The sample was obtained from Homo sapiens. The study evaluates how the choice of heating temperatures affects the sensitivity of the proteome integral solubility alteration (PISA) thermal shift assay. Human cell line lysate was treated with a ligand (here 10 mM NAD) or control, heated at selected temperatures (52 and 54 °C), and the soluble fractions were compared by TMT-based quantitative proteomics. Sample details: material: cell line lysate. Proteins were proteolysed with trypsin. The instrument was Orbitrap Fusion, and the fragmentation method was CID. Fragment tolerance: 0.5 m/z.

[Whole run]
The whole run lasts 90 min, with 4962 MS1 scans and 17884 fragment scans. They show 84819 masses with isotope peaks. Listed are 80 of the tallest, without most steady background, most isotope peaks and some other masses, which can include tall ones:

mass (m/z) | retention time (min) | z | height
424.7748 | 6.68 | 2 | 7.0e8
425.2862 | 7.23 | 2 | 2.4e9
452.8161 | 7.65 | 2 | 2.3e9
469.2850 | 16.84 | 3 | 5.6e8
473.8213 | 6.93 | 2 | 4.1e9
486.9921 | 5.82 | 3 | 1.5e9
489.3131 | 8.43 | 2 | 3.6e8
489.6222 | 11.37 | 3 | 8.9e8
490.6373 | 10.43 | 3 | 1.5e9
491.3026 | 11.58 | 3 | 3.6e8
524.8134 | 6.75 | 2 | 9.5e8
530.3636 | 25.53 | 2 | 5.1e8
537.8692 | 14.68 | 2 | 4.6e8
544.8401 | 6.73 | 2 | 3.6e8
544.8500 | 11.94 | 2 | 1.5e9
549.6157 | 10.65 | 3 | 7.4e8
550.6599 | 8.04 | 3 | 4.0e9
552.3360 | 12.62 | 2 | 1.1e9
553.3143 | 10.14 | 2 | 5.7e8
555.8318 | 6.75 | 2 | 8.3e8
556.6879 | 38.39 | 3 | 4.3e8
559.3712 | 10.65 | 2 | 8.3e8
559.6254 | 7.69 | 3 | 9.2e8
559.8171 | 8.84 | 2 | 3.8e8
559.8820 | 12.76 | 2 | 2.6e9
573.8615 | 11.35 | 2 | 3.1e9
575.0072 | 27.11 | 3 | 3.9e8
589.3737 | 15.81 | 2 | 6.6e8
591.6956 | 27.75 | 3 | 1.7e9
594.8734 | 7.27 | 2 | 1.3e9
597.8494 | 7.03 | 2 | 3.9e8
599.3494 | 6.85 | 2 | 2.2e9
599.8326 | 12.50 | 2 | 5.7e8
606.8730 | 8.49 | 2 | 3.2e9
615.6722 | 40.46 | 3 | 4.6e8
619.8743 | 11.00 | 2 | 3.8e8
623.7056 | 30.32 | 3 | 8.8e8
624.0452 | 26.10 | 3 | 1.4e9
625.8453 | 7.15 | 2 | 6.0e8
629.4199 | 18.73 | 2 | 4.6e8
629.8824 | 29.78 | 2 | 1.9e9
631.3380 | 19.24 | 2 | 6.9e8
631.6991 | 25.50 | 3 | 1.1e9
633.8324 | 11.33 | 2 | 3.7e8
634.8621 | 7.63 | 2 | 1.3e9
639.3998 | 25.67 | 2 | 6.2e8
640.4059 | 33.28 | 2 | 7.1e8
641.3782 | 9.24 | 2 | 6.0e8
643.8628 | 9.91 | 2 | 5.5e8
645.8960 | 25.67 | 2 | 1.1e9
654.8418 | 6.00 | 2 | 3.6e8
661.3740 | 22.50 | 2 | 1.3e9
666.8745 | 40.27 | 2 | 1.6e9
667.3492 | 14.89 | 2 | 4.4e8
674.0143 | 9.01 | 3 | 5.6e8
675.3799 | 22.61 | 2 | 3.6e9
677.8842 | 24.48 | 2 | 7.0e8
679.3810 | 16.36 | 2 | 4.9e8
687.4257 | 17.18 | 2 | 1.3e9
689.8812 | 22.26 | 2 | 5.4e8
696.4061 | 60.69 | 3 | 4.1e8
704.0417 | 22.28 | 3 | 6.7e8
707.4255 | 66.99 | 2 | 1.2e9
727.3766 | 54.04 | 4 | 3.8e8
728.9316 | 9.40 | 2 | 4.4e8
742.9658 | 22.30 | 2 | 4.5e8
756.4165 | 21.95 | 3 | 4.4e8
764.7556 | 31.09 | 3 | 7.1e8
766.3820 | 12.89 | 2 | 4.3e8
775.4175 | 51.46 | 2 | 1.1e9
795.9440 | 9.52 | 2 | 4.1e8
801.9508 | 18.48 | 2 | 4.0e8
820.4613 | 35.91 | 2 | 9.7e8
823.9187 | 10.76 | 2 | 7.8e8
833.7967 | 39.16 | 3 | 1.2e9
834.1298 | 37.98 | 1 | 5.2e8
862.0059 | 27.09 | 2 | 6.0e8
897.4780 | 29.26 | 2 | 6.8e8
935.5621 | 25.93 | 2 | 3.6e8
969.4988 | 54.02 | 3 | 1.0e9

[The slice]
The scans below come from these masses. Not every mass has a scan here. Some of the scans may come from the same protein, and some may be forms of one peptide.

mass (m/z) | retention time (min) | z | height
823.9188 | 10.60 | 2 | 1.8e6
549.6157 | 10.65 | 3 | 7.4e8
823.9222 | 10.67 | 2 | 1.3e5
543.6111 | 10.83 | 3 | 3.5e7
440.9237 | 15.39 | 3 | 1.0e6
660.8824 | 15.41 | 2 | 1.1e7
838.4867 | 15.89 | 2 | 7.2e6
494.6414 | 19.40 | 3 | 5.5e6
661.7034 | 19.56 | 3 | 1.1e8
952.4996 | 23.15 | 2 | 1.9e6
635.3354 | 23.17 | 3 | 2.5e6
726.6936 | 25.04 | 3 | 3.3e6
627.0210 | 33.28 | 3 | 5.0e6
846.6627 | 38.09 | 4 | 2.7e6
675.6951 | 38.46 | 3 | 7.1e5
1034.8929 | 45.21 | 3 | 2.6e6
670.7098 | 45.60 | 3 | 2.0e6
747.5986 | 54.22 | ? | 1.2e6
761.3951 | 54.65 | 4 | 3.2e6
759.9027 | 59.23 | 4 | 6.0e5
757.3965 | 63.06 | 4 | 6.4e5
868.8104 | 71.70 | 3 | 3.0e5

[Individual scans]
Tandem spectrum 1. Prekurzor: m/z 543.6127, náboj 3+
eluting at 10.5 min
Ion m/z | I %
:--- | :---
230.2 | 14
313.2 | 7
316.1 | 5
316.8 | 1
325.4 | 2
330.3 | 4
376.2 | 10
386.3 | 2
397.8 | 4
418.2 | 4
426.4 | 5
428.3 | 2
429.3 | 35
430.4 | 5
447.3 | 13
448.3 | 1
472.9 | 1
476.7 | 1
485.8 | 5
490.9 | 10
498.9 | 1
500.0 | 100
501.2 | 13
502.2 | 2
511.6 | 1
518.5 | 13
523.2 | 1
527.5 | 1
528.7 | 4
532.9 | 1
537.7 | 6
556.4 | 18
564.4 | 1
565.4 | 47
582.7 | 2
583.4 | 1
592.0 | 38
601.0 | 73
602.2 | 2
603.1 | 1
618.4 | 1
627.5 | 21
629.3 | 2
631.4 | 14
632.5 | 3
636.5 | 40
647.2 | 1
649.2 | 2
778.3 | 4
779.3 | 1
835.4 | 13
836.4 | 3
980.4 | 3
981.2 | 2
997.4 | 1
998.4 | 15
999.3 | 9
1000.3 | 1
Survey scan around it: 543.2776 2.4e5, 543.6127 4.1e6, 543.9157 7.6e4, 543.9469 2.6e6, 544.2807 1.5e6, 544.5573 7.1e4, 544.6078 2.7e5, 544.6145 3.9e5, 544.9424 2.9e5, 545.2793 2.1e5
Ions assigned: nothing assigned
Proposed sequence: no reliable match

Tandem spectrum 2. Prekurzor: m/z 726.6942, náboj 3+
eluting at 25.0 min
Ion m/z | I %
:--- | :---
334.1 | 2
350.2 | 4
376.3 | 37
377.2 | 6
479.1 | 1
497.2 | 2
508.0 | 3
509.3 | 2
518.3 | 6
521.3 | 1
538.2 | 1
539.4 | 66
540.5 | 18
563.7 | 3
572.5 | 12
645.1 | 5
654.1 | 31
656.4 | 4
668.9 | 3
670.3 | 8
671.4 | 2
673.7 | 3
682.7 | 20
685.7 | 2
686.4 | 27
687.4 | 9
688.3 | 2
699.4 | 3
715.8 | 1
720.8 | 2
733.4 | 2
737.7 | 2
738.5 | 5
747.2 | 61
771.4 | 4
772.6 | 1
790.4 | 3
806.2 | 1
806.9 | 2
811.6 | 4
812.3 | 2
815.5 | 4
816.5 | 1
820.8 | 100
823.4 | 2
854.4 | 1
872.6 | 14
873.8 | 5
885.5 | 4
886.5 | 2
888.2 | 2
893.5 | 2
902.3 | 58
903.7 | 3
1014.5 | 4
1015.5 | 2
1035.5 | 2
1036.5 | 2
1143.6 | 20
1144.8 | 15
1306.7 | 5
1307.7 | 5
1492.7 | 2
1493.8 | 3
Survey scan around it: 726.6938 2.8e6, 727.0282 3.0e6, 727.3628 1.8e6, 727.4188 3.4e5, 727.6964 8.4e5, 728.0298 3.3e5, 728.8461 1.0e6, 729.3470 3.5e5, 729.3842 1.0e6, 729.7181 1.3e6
Ions assigned:
820.8  b12++
539.4  y2
747.2  b11++
902.3  b13++
376.3  y1
654.1  b9++
686.4  y3
1143.6  b8
682.7  b10++
540.5  y2 13C
872.6  y5
572.5  b8++
687.4  y3 13C
670.3  b4
377.2  y1 13C
518.3  y6++
1306.7  b9
1307.7  b9 13C
815.5  y4
1014.5  b7
885.5  b6
771.4  b5
508.0  b7++
1493.8  b11 13C
1492.7  b11
1015.5  b7 13C
671.4  b4 13C
886.5  b6 13C
772.6  b5 13C
816.5  y4 13C
Proposed sequence: (tmt)-PDDITNEEYGEFYK(tmt), 0.99

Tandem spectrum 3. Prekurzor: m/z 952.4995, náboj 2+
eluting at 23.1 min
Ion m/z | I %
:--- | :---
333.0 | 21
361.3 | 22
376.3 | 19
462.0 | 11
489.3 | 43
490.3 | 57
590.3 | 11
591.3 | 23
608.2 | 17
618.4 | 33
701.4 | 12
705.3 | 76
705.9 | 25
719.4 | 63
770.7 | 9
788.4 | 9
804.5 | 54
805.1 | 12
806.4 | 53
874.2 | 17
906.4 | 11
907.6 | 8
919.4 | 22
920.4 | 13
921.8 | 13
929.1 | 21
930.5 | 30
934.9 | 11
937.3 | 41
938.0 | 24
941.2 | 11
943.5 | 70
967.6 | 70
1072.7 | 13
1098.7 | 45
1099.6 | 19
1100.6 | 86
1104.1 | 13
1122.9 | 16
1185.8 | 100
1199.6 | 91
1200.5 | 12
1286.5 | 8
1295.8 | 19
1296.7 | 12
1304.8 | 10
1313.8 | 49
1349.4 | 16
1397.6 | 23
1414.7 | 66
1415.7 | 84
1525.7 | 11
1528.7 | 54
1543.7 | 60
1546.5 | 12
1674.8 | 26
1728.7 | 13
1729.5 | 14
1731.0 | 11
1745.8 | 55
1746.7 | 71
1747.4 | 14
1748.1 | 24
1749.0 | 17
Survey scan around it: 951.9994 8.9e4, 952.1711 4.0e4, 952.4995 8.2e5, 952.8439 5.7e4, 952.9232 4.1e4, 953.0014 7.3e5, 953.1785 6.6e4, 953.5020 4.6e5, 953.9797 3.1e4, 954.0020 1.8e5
Ions assigned:
1185.8  y8
1199.6  b8
1100.6  b7
1415.7  b10
705.3  y4
967.6  y6
943.5  precursor-H2O++
1414.7  y10
719.4  b4
1543.7  y11
490.3  b2
804.5  y5
1528.7  b11
806.4  b5
1313.8  y9
1098.7  y7
489.3  y2
937.3  b6
618.4  y3
591.3  b3
1397.6  b10-H2O or y10-NH3
361.3  b1
919.4  b6-H2O
376.3  y1
1099.6  y7 13C
1200.5  b8 13C
701.4  b4-H2O
788.4  b5-H2O
1286.5  b9
Proposed sequence: (tmt)-METQSMYVSELK(tmt), 0.99

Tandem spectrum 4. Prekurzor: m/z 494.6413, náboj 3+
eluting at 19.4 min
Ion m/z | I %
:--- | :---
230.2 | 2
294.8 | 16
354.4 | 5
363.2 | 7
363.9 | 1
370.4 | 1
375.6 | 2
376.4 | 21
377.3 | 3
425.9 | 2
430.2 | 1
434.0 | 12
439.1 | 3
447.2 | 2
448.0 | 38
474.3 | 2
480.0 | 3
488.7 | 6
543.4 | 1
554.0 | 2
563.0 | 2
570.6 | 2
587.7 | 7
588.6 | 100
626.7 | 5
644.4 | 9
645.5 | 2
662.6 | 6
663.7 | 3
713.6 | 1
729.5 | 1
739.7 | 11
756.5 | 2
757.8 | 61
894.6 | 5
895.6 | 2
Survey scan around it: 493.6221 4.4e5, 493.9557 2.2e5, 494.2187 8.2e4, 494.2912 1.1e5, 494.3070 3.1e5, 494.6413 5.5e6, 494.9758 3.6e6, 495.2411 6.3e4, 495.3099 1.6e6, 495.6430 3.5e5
Ions assigned:
588.6  y3
757.8  b5
448.0  b6++
376.4  y1
294.8  y3++
739.7  b5-H2O
644.4  b4
363.2  y4++
488.7  precursor-H2O+++
894.6  b6
354.4  y4-H2O++
439.1  b6-H2O++
377.3  y1 13C
895.6  b6 13C
554.0  b8++
645.5  b4 13C
Proposed sequence: (tmt)-LSLTLHPDK(tmt), 0.99

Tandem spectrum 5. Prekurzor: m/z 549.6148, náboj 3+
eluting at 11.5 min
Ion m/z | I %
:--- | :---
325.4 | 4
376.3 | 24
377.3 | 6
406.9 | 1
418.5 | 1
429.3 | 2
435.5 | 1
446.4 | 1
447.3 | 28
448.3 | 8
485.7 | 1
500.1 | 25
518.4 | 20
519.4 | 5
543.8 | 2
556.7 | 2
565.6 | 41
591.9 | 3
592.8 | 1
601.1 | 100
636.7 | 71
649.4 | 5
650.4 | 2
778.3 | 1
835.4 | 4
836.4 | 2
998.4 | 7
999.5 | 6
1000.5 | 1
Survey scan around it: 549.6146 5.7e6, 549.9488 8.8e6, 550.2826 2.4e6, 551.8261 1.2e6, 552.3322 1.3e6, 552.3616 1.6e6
Ions assigned:
601.1  b9++
636.7  b10++
565.6  b8++
447.3  y2
500.1  b7++
376.3  y1
518.4  y3
448.3  y2 13C
998.4  b7
377.3  y1 13C
999.5  b7 13C
519.4  y3 13C
649.4  y4
835.4  b6
325.4  y4++
591.9  b9-H2O++
650.4  y4 13C
836.4  b6 13C
1000.5  y7
778.3  b5
Proposed sequence: (tmt)-DNSTMGYMAAK(tmt), 0.99

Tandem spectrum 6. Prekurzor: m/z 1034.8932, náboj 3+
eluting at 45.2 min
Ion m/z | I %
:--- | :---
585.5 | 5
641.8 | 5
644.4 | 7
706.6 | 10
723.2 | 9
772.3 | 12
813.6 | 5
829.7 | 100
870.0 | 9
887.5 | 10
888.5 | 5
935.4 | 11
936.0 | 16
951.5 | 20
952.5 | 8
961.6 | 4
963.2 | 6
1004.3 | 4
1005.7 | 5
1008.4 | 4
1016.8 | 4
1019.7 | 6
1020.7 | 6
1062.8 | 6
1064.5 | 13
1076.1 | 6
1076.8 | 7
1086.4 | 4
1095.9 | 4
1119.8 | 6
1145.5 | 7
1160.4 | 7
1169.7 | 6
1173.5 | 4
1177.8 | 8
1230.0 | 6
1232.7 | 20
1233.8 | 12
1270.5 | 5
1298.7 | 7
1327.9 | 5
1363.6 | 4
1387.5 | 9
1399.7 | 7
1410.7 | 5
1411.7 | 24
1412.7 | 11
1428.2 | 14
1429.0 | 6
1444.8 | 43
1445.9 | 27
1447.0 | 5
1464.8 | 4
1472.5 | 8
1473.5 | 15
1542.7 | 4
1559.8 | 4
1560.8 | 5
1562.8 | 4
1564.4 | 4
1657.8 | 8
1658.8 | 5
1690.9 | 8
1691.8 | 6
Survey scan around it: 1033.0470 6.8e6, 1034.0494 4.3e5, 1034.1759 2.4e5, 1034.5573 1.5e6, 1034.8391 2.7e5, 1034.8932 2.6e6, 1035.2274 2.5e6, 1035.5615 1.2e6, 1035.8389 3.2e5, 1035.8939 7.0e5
Ions assigned:
1411.7  y10
951.5  y6
1064.5  y7
1412.7  y10 13C
706.6  y10++
1387.5  y22++
1690.9  b13
952.5  y6 13C
1399.7  b11
644.4  b4
963.2  b15++
1019.7  b16++
1119.8  b18++
1691.8  b13 13C
1076.1  b17++
1562.8  b12
1086.4  b8
1363.6  b22++
Proposed sequence: (tmt)-VSLDNQEATIVYQPHLISVEEMK(tmt) selected as M+1, 0.99

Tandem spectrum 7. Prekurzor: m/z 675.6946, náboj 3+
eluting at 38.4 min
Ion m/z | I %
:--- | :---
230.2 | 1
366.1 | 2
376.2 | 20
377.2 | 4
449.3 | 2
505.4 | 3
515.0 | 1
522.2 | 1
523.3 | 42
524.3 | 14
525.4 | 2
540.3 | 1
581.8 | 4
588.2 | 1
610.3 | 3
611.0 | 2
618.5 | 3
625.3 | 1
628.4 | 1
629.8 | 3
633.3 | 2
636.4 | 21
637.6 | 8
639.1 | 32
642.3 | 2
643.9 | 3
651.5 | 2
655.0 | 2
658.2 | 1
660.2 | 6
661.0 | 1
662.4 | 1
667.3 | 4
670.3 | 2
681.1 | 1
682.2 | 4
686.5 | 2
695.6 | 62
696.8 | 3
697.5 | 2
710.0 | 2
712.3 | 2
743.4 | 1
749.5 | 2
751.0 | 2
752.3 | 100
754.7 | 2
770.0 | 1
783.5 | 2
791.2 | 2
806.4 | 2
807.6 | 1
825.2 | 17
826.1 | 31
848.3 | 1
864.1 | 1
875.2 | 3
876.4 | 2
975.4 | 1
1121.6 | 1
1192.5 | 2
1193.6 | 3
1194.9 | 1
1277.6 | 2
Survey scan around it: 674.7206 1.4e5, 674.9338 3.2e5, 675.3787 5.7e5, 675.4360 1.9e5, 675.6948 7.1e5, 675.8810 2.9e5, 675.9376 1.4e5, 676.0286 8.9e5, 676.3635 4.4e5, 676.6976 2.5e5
Ions assigned:
752.3  b12++
695.6  b11++
523.3  y2
639.1  b10++
636.4  y3
376.2  y1
825.2  b13++ or y13-H2O++
524.3  y2 13C
637.6  y3 13C
581.8  b8++
377.2  y1 13C
610.3  b9++
875.2  b5
618.5  y3-H2O
505.4  y2-H2O
629.8  b10-H2O++
749.5  y4
Proposed sequence: (tmt)-EQDSWSEAGGILFK(tmt), 0.99

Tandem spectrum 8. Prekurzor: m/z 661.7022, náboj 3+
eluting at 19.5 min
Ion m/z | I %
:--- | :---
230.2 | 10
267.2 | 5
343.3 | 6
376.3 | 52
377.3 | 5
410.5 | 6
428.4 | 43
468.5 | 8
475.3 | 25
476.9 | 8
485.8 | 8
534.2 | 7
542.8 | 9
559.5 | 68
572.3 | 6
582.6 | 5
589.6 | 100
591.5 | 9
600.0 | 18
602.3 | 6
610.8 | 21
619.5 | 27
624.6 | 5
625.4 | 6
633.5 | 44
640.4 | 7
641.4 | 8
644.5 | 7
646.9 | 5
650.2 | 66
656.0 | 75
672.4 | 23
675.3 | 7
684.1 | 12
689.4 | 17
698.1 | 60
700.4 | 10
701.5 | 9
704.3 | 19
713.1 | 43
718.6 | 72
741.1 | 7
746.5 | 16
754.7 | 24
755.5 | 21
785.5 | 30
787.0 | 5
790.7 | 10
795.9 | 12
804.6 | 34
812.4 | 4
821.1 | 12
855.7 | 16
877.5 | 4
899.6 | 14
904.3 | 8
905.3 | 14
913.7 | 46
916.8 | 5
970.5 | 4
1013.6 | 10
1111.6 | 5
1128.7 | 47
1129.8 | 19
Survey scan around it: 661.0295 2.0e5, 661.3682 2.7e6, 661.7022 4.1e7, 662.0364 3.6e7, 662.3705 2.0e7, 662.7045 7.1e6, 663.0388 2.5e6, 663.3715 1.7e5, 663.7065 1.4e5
Ions assigned:
589.6  y3
656.0  precursor-H2O+++
718.6  y4
559.5  b3
698.1  b10++
376.3  y1
1128.7  b8
633.5  b9++
428.4  y5++
713.1  y10++
804.6  b12++
785.5  b5
475.3  y2
672.4  b4
1129.8  b8 13C
600.0  y8++
855.7  y5
899.6  b6
821.1  y12++
1013.6  b7
542.8  y7++
476.9  y6-H2O++
485.8  y6++
644.5  a4
343.3  b1
572.3  y3-NH3
1111.6  b8-NH3
377.3  y1 13C
624.6  b9-H2O++
970.5  y6
Proposed sequence: (tmt)-LTDIINNDHENVK(tmt), 0.99

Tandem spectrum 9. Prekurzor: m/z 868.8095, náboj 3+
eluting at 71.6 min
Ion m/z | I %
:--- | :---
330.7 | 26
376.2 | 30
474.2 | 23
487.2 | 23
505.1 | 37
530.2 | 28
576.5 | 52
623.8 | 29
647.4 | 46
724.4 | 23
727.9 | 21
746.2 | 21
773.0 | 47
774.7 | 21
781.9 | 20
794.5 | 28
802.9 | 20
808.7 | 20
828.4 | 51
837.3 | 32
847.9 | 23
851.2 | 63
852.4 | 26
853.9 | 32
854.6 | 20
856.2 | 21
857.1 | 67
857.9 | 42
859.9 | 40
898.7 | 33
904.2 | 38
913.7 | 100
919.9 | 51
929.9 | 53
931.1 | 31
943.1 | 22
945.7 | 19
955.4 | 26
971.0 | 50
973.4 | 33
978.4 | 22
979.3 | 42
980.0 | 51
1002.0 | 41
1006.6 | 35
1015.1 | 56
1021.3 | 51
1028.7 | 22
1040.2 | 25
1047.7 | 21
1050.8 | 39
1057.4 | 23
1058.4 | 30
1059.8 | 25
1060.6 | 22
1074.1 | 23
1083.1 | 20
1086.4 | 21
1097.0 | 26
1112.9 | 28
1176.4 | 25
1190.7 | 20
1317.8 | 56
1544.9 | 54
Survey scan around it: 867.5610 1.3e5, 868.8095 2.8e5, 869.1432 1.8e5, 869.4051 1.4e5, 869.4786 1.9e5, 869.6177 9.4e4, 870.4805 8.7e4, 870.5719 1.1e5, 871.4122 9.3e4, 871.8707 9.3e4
Ions assigned:
1015.1  b18++
1317.8  b11
1544.9  b13
929.9  b16++
576.5  y3
828.4  b6-H2O
773.0  b13++
647.4  y4
1050.8  b19++
376.2  y1
623.8  b10++
1028.7  y18-H2O++
1060.6  y8
808.7  b14++
945.7  b7
Proposed sequence: (tmt)-MGIDISVLMGANIANEVAAEK(tmt), 0.99

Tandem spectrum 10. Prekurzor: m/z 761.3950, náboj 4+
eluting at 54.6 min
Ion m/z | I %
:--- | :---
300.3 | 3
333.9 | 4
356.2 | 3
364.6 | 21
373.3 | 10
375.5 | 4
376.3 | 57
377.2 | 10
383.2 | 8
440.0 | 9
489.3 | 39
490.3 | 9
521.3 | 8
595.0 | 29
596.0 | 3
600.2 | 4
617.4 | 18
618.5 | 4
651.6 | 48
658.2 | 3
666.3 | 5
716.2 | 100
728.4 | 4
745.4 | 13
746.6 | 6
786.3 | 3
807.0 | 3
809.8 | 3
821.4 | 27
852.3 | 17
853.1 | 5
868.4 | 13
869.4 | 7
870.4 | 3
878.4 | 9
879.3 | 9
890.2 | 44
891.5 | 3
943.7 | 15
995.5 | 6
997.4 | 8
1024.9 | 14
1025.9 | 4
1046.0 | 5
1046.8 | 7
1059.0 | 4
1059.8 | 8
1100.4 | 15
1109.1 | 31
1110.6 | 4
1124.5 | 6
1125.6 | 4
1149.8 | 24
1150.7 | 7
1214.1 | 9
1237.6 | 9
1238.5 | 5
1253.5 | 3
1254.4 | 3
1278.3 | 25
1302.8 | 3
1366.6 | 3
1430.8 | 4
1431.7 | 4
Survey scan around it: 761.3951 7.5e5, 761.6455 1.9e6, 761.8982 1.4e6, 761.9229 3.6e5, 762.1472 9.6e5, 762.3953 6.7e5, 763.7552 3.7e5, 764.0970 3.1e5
Ions assigned:
716.2  b10++
376.3  y1
651.6  b9++
489.3  y2
595.0  b8++
821.4  b12++
1149.8  b17++
617.4  y3
1100.4  b16++
1024.9  b15++
745.4  y4
377.2  y1 13C
373.3  y4++
878.4  b6 or b13++
440.0  b6++
490.3  y2 13C
521.3  b7++
383.2  b5++
746.6  y4 13C
995.5  y6
666.3  b4
1430.8  b10
1431.7  b10 13C
618.5  y3 13C
728.4  y4-NH3
333.9  b4++
1253.5  y18++
807.0  y11++
Proposed sequence: (tmt)-HGLEVIYM(ox)IEPIDEYC(triox)VQQLK(tmt), 0.90

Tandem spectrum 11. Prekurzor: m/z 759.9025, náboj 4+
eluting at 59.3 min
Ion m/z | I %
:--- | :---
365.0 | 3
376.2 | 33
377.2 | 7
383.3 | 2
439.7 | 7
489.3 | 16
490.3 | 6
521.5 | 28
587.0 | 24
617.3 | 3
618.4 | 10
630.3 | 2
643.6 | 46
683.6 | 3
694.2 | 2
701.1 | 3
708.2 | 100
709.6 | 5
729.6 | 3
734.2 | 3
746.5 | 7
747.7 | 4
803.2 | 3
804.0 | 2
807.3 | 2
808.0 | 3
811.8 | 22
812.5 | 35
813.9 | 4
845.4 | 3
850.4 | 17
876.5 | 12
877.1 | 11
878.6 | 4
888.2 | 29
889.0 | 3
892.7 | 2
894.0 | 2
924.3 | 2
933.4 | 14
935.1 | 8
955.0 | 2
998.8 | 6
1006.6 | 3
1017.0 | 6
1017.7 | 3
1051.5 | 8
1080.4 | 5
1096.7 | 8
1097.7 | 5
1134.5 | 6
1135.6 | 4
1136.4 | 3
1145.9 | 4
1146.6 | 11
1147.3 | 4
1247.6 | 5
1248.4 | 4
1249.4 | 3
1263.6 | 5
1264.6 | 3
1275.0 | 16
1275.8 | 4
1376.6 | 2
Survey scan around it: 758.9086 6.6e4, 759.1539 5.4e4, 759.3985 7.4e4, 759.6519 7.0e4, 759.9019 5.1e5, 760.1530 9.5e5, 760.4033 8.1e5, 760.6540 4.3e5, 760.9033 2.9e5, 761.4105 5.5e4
Relative to scan 10, the neutral mass is about 5.97 Da lighter. The peaks in common include scan 10's b7++, y1 and y2.
Ions assigned:
708.2  b10++
643.6  b9++
376.2  y1
521.5  b7++
587.0  b8++
811.8  y11++
489.3  y2
1275.0  b19++
933.4  y13++
876.5  y12++
618.4  y3
935.1  b14++
1096.7  b16++
746.5  y4
377.2  y1 13C
490.3  y2 13C
878.6  b6
747.7  y4 13C
Proposed sequence: (tmt)-HGLEVIYMIEPIDEYC(cam)VQQ(deam)LK(tmt), 0.80 or (tmt)-HGLEVIYMIEPIDEYC(cam)VQ(deam)QLK(tmt), 0.20
Too few site-determining ions to place the modification firmly.

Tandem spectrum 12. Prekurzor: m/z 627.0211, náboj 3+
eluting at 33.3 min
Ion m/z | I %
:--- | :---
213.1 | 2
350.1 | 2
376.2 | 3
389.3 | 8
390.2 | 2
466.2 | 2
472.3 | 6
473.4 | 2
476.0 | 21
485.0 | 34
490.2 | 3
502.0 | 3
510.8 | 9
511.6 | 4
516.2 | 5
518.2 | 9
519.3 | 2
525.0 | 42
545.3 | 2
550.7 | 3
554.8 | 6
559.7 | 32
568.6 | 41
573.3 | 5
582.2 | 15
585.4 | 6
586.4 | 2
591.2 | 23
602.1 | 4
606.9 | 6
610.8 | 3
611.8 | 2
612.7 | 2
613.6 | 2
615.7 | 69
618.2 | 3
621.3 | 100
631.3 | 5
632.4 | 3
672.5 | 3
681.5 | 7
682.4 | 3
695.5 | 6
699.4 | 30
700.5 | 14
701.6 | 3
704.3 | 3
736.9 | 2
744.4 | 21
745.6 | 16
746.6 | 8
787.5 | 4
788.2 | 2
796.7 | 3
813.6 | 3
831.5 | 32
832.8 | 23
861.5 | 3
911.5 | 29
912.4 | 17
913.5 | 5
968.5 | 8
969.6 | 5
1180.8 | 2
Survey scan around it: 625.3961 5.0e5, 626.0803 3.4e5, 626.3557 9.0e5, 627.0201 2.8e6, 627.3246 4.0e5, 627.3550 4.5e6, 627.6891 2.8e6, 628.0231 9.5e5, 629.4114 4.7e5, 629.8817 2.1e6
Ions assigned:
621.3  precursor-H2O+++
525.0  b7++
568.6  b8++
485.0  y8++
559.7  b8-H2O++ or b8-NH3++
831.5  y7
699.4  b4
911.5  b6
591.2  y10++
744.4  y6
476.0  y8-H2O++
912.4  b6 13C
582.2  y10-NH3++ or y10-H2O++
700.5  b4 13C
518.2  y4
968.5  y8
389.3  y3
472.3  b2
585.4  b3
969.6  y8 13C
631.3  y5
704.3  y12++
519.3  y4 13C
473.4  b2 13C
390.2  y3 13C
1180.8  y10
586.4  b3 13C
Proposed sequence: (tmt)-LEINPDHSIIETLR, 0.99

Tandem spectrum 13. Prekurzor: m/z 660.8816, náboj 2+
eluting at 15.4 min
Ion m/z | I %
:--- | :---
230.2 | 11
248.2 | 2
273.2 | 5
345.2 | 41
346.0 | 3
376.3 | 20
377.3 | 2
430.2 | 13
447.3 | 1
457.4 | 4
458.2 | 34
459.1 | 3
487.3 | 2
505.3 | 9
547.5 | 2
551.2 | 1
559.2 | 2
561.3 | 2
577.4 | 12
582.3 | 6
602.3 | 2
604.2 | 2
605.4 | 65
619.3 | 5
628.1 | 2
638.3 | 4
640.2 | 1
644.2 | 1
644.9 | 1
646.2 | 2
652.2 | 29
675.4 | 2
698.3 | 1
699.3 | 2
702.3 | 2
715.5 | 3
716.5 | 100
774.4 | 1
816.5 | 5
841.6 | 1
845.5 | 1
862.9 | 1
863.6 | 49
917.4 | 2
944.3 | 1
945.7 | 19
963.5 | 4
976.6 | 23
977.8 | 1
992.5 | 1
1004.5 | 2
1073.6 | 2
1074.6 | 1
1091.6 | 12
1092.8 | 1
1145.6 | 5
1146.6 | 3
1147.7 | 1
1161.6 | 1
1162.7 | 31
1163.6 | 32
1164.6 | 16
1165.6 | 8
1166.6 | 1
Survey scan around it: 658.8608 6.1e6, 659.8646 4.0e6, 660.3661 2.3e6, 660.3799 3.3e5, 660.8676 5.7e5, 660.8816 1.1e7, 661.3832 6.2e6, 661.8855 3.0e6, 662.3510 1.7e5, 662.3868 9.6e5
Ions assigned:
716.5  y4
605.4  b3
863.6  y5
345.2  b1
458.2  b2
652.2  precursor-H2O++
976.6  y6
376.3  y1
945.7  b6
430.2  a2
577.4  a3
505.3  y2
816.5  b5
619.3  y3
459.1  b2 13C
487.3  y2-H2O
377.3  y1 13C
702.3  b4
977.8  y6 13C
Proposed sequence: (tmt)-DIFPNEK(tmt), 0.99

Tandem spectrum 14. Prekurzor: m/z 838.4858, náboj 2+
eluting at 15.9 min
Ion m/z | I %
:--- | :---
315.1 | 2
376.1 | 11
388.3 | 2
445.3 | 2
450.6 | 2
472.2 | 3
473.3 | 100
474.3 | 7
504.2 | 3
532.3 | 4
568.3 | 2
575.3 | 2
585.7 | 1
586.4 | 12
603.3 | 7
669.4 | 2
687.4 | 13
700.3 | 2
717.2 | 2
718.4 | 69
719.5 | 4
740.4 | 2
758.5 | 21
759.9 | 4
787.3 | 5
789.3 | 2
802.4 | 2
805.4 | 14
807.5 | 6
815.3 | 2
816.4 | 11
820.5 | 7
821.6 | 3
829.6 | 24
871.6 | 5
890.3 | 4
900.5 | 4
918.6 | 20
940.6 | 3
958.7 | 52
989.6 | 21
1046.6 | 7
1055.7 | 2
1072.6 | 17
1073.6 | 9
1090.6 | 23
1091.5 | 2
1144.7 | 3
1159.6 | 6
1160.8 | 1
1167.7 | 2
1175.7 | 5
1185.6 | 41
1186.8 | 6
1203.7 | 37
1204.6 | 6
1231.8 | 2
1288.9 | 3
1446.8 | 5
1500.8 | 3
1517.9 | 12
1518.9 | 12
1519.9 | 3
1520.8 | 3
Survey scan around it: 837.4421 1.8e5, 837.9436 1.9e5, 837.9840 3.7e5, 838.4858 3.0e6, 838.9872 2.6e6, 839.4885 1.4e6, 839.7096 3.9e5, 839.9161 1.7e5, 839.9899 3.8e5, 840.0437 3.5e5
Ions assigned:
473.3  y2
718.4  b6
958.7  y7
1185.6  b11-H2O
1203.7  b11
829.6  precursor-H2O++
1090.6  b10
758.5  y5
989.6  b9
918.6  b8
1072.6  b10-H2O
805.4  b7
687.4  y4
586.4  y3
376.1  y1
474.3  y2 13C
603.3  b5
1186.8  b11-H2O 13C
1204.6  b11 13C
1175.7  a11
787.3  b7-H2O
871.6  y6
900.5  b8-H2O
532.3  b4
719.5  b6 13C
1144.7  y9
940.6  y7-H2O
504.2  a4
575.3  a5
1091.5  b10 13C
1055.7  y8-H2O
388.3  b2
445.3  b3
Proposed sequence: (tmt)-GTGSADSIATLPK(tmt), 0.99

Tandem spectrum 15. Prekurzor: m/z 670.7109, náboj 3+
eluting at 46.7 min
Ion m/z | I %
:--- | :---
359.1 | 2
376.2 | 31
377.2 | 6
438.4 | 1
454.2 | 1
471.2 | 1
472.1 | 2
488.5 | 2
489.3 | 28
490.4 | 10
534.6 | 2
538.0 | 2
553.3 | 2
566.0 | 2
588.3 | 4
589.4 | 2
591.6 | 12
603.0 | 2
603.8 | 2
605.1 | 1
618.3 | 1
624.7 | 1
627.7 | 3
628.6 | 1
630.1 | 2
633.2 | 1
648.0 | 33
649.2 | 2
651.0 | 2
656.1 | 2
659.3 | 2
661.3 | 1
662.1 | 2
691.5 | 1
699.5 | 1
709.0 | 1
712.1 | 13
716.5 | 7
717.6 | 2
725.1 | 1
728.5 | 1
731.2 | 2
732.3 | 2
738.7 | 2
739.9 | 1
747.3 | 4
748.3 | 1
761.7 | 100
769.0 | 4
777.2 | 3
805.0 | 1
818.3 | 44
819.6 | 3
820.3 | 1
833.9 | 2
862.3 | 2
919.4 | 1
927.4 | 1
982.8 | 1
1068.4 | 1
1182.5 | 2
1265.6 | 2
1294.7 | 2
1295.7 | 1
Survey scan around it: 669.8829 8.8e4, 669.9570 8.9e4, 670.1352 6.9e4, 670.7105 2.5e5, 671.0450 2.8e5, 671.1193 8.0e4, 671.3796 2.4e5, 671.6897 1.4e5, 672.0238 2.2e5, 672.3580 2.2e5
Ions assigned:
761.7  b11++
818.3  b12++
648.0  b9++
376.2  y1
489.3  y2
712.1  b10++
591.6  b8++
490.4  y2 13C
716.5  y4
377.2  y1 13C
588.3  y3
1294.7  b9
717.6  y4 13C
1295.7  b9 13C
Proposed sequence: (tmt)-QSSDYEELIQVLK(tmt), 0.99

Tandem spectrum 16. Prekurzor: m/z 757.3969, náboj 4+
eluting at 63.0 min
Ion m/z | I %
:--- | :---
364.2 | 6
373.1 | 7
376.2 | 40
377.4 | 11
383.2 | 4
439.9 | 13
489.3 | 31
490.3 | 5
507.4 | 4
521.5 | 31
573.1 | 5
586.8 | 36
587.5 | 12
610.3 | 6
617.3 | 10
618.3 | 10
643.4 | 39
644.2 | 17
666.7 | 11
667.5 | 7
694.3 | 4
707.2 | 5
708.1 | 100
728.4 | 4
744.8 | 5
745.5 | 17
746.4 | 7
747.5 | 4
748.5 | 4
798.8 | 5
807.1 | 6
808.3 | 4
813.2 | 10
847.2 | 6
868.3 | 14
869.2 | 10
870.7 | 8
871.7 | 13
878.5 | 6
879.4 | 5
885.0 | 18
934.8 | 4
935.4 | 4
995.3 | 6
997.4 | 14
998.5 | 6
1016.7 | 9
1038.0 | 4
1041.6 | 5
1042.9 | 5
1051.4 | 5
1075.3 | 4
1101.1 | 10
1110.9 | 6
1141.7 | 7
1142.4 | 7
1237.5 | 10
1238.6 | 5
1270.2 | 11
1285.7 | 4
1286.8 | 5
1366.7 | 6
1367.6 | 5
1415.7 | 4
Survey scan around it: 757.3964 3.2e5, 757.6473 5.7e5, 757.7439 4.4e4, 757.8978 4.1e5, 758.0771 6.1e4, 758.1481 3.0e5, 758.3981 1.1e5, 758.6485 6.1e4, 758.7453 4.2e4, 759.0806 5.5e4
Against scan 10, this peptide measures about 15.99 Da lighter. Shared peaks include scan 10's b5++, b6++, b7++, y1, y2, y3, y4 and y11++. Moved by the same mass, divided by the ion's charge: that scan's b8++ to 586.8, b9++ to 643.4, b10++ to 708.1, b12++ to 813.2, b15++ to 1016.7.
Ions assigned:
708.1  b10++
376.2  y1
643.4  b9++
586.8  b8++
521.5  b7++
489.3  y2
745.5  y4
871.7  y12++
439.9  b6++
377.4  y1 13C
617.3  y3
813.2  b12++
1016.7  b15++
746.4  y4 13C
807.1  y11++
878.5  b6
490.3  y2 13C
1041.6  b7
383.2  b5++
1285.7  b9
728.4  y4-NH3
Proposed sequence: (tmt)-HGLEVIYMIEPIDEYC(triox)VQQLK(tmt), 0.85 or other, 0.15

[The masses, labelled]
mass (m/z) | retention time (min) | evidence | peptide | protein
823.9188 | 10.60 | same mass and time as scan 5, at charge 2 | (tmt)-DNSTMGYMAAK(tmt) | HSP90AA1
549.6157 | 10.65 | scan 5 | (tmt)-DNSTMGYMAAK(tmt) | HSP90AA1
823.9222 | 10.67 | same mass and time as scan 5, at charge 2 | (tmt)-DNSTMGYMAAK(tmt) | HSP90AA1
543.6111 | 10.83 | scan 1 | unknown | -
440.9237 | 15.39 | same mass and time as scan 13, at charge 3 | (tmt)-DIFPNEK(tmt) | ERCC6L
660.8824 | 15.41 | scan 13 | (tmt)-DIFPNEK(tmt) | ERCC6L
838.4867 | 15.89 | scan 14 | (tmt)-GTGSADSIATLPK(tmt) | ERCC6L
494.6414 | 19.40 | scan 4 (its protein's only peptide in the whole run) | (tmt)-LSLTLHPDK(tmt) | DNAJC1 (rests on one peptide)
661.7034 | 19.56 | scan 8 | (tmt)-LTDIINNDHENVK(tmt) | GPD1L
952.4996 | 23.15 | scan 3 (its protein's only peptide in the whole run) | (tmt)-METQSMYVSELK(tmt) | TRAF6 (rests on one peptide)
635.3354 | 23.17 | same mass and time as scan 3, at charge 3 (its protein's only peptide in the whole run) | (tmt)-METQSMYVSELK(tmt) | TRAF6 (rests on one peptide)
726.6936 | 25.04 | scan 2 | (tmt)-PDDITNEEYGEFYK(tmt) | HSP90AA1
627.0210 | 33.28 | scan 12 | (tmt)-LEINPDHSIIETLR | HSP90AA1
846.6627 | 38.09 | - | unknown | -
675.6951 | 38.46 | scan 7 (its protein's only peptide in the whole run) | (tmt)-EQDSWSEAGGILFK(tmt) | CHAF1A (rests on one peptide)
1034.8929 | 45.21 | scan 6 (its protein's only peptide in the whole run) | (tmt)-VSLDNQEATIVYQPHLISVEEMK(tmt) selected as M+1 | ATP7A (rests on one peptide)
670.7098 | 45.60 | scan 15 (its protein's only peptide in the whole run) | (tmt)-QSSDYEELIQVLK(tmt) | CDK5RAP2 (rests on one peptide)
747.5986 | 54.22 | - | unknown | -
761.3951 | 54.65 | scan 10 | (tmt)-HGLEVIYM(ox)IEPIDEYC(triox)VQQLK(tmt) | HSP90AA1
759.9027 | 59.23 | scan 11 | (tmt)-HGLEVIYMIEPIDEYC(cam)VQQ(deam)LK(tmt) (site uncertain) | HSP90AA1
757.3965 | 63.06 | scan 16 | (tmt)-HGLEVIYMIEPIDEYC(triox)VQQLK(tmt) | HSP90AA1
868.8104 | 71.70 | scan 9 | (tmt)-MGIDISVLMGANIANEVAAEK(tmt) | GPD1L

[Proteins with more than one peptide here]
- Scans 2, 5, 10, 11, 12 and 16: 4 peptides of Heat shock protein HSP 90-alpha (HSP90AA1, P07900). These scans cover residues 301-314, 514-534, 621-631 and 634-647 of its 732 residues.
- Scans 8 and 9: 2 peptides of Glycerol-3-phosphate dehydrogenase 1-like protein (GPD1L, Q8N335). These scans cover residues 52-64 and 142-162 of its 351 residues.
- Scans 13 and 14: 2 peptides of DNA excision repair protein ERCC-6-like (ERCC6L, Q2NKX8). These scans cover residues 49-55 and 804-816 of its 1250 residues.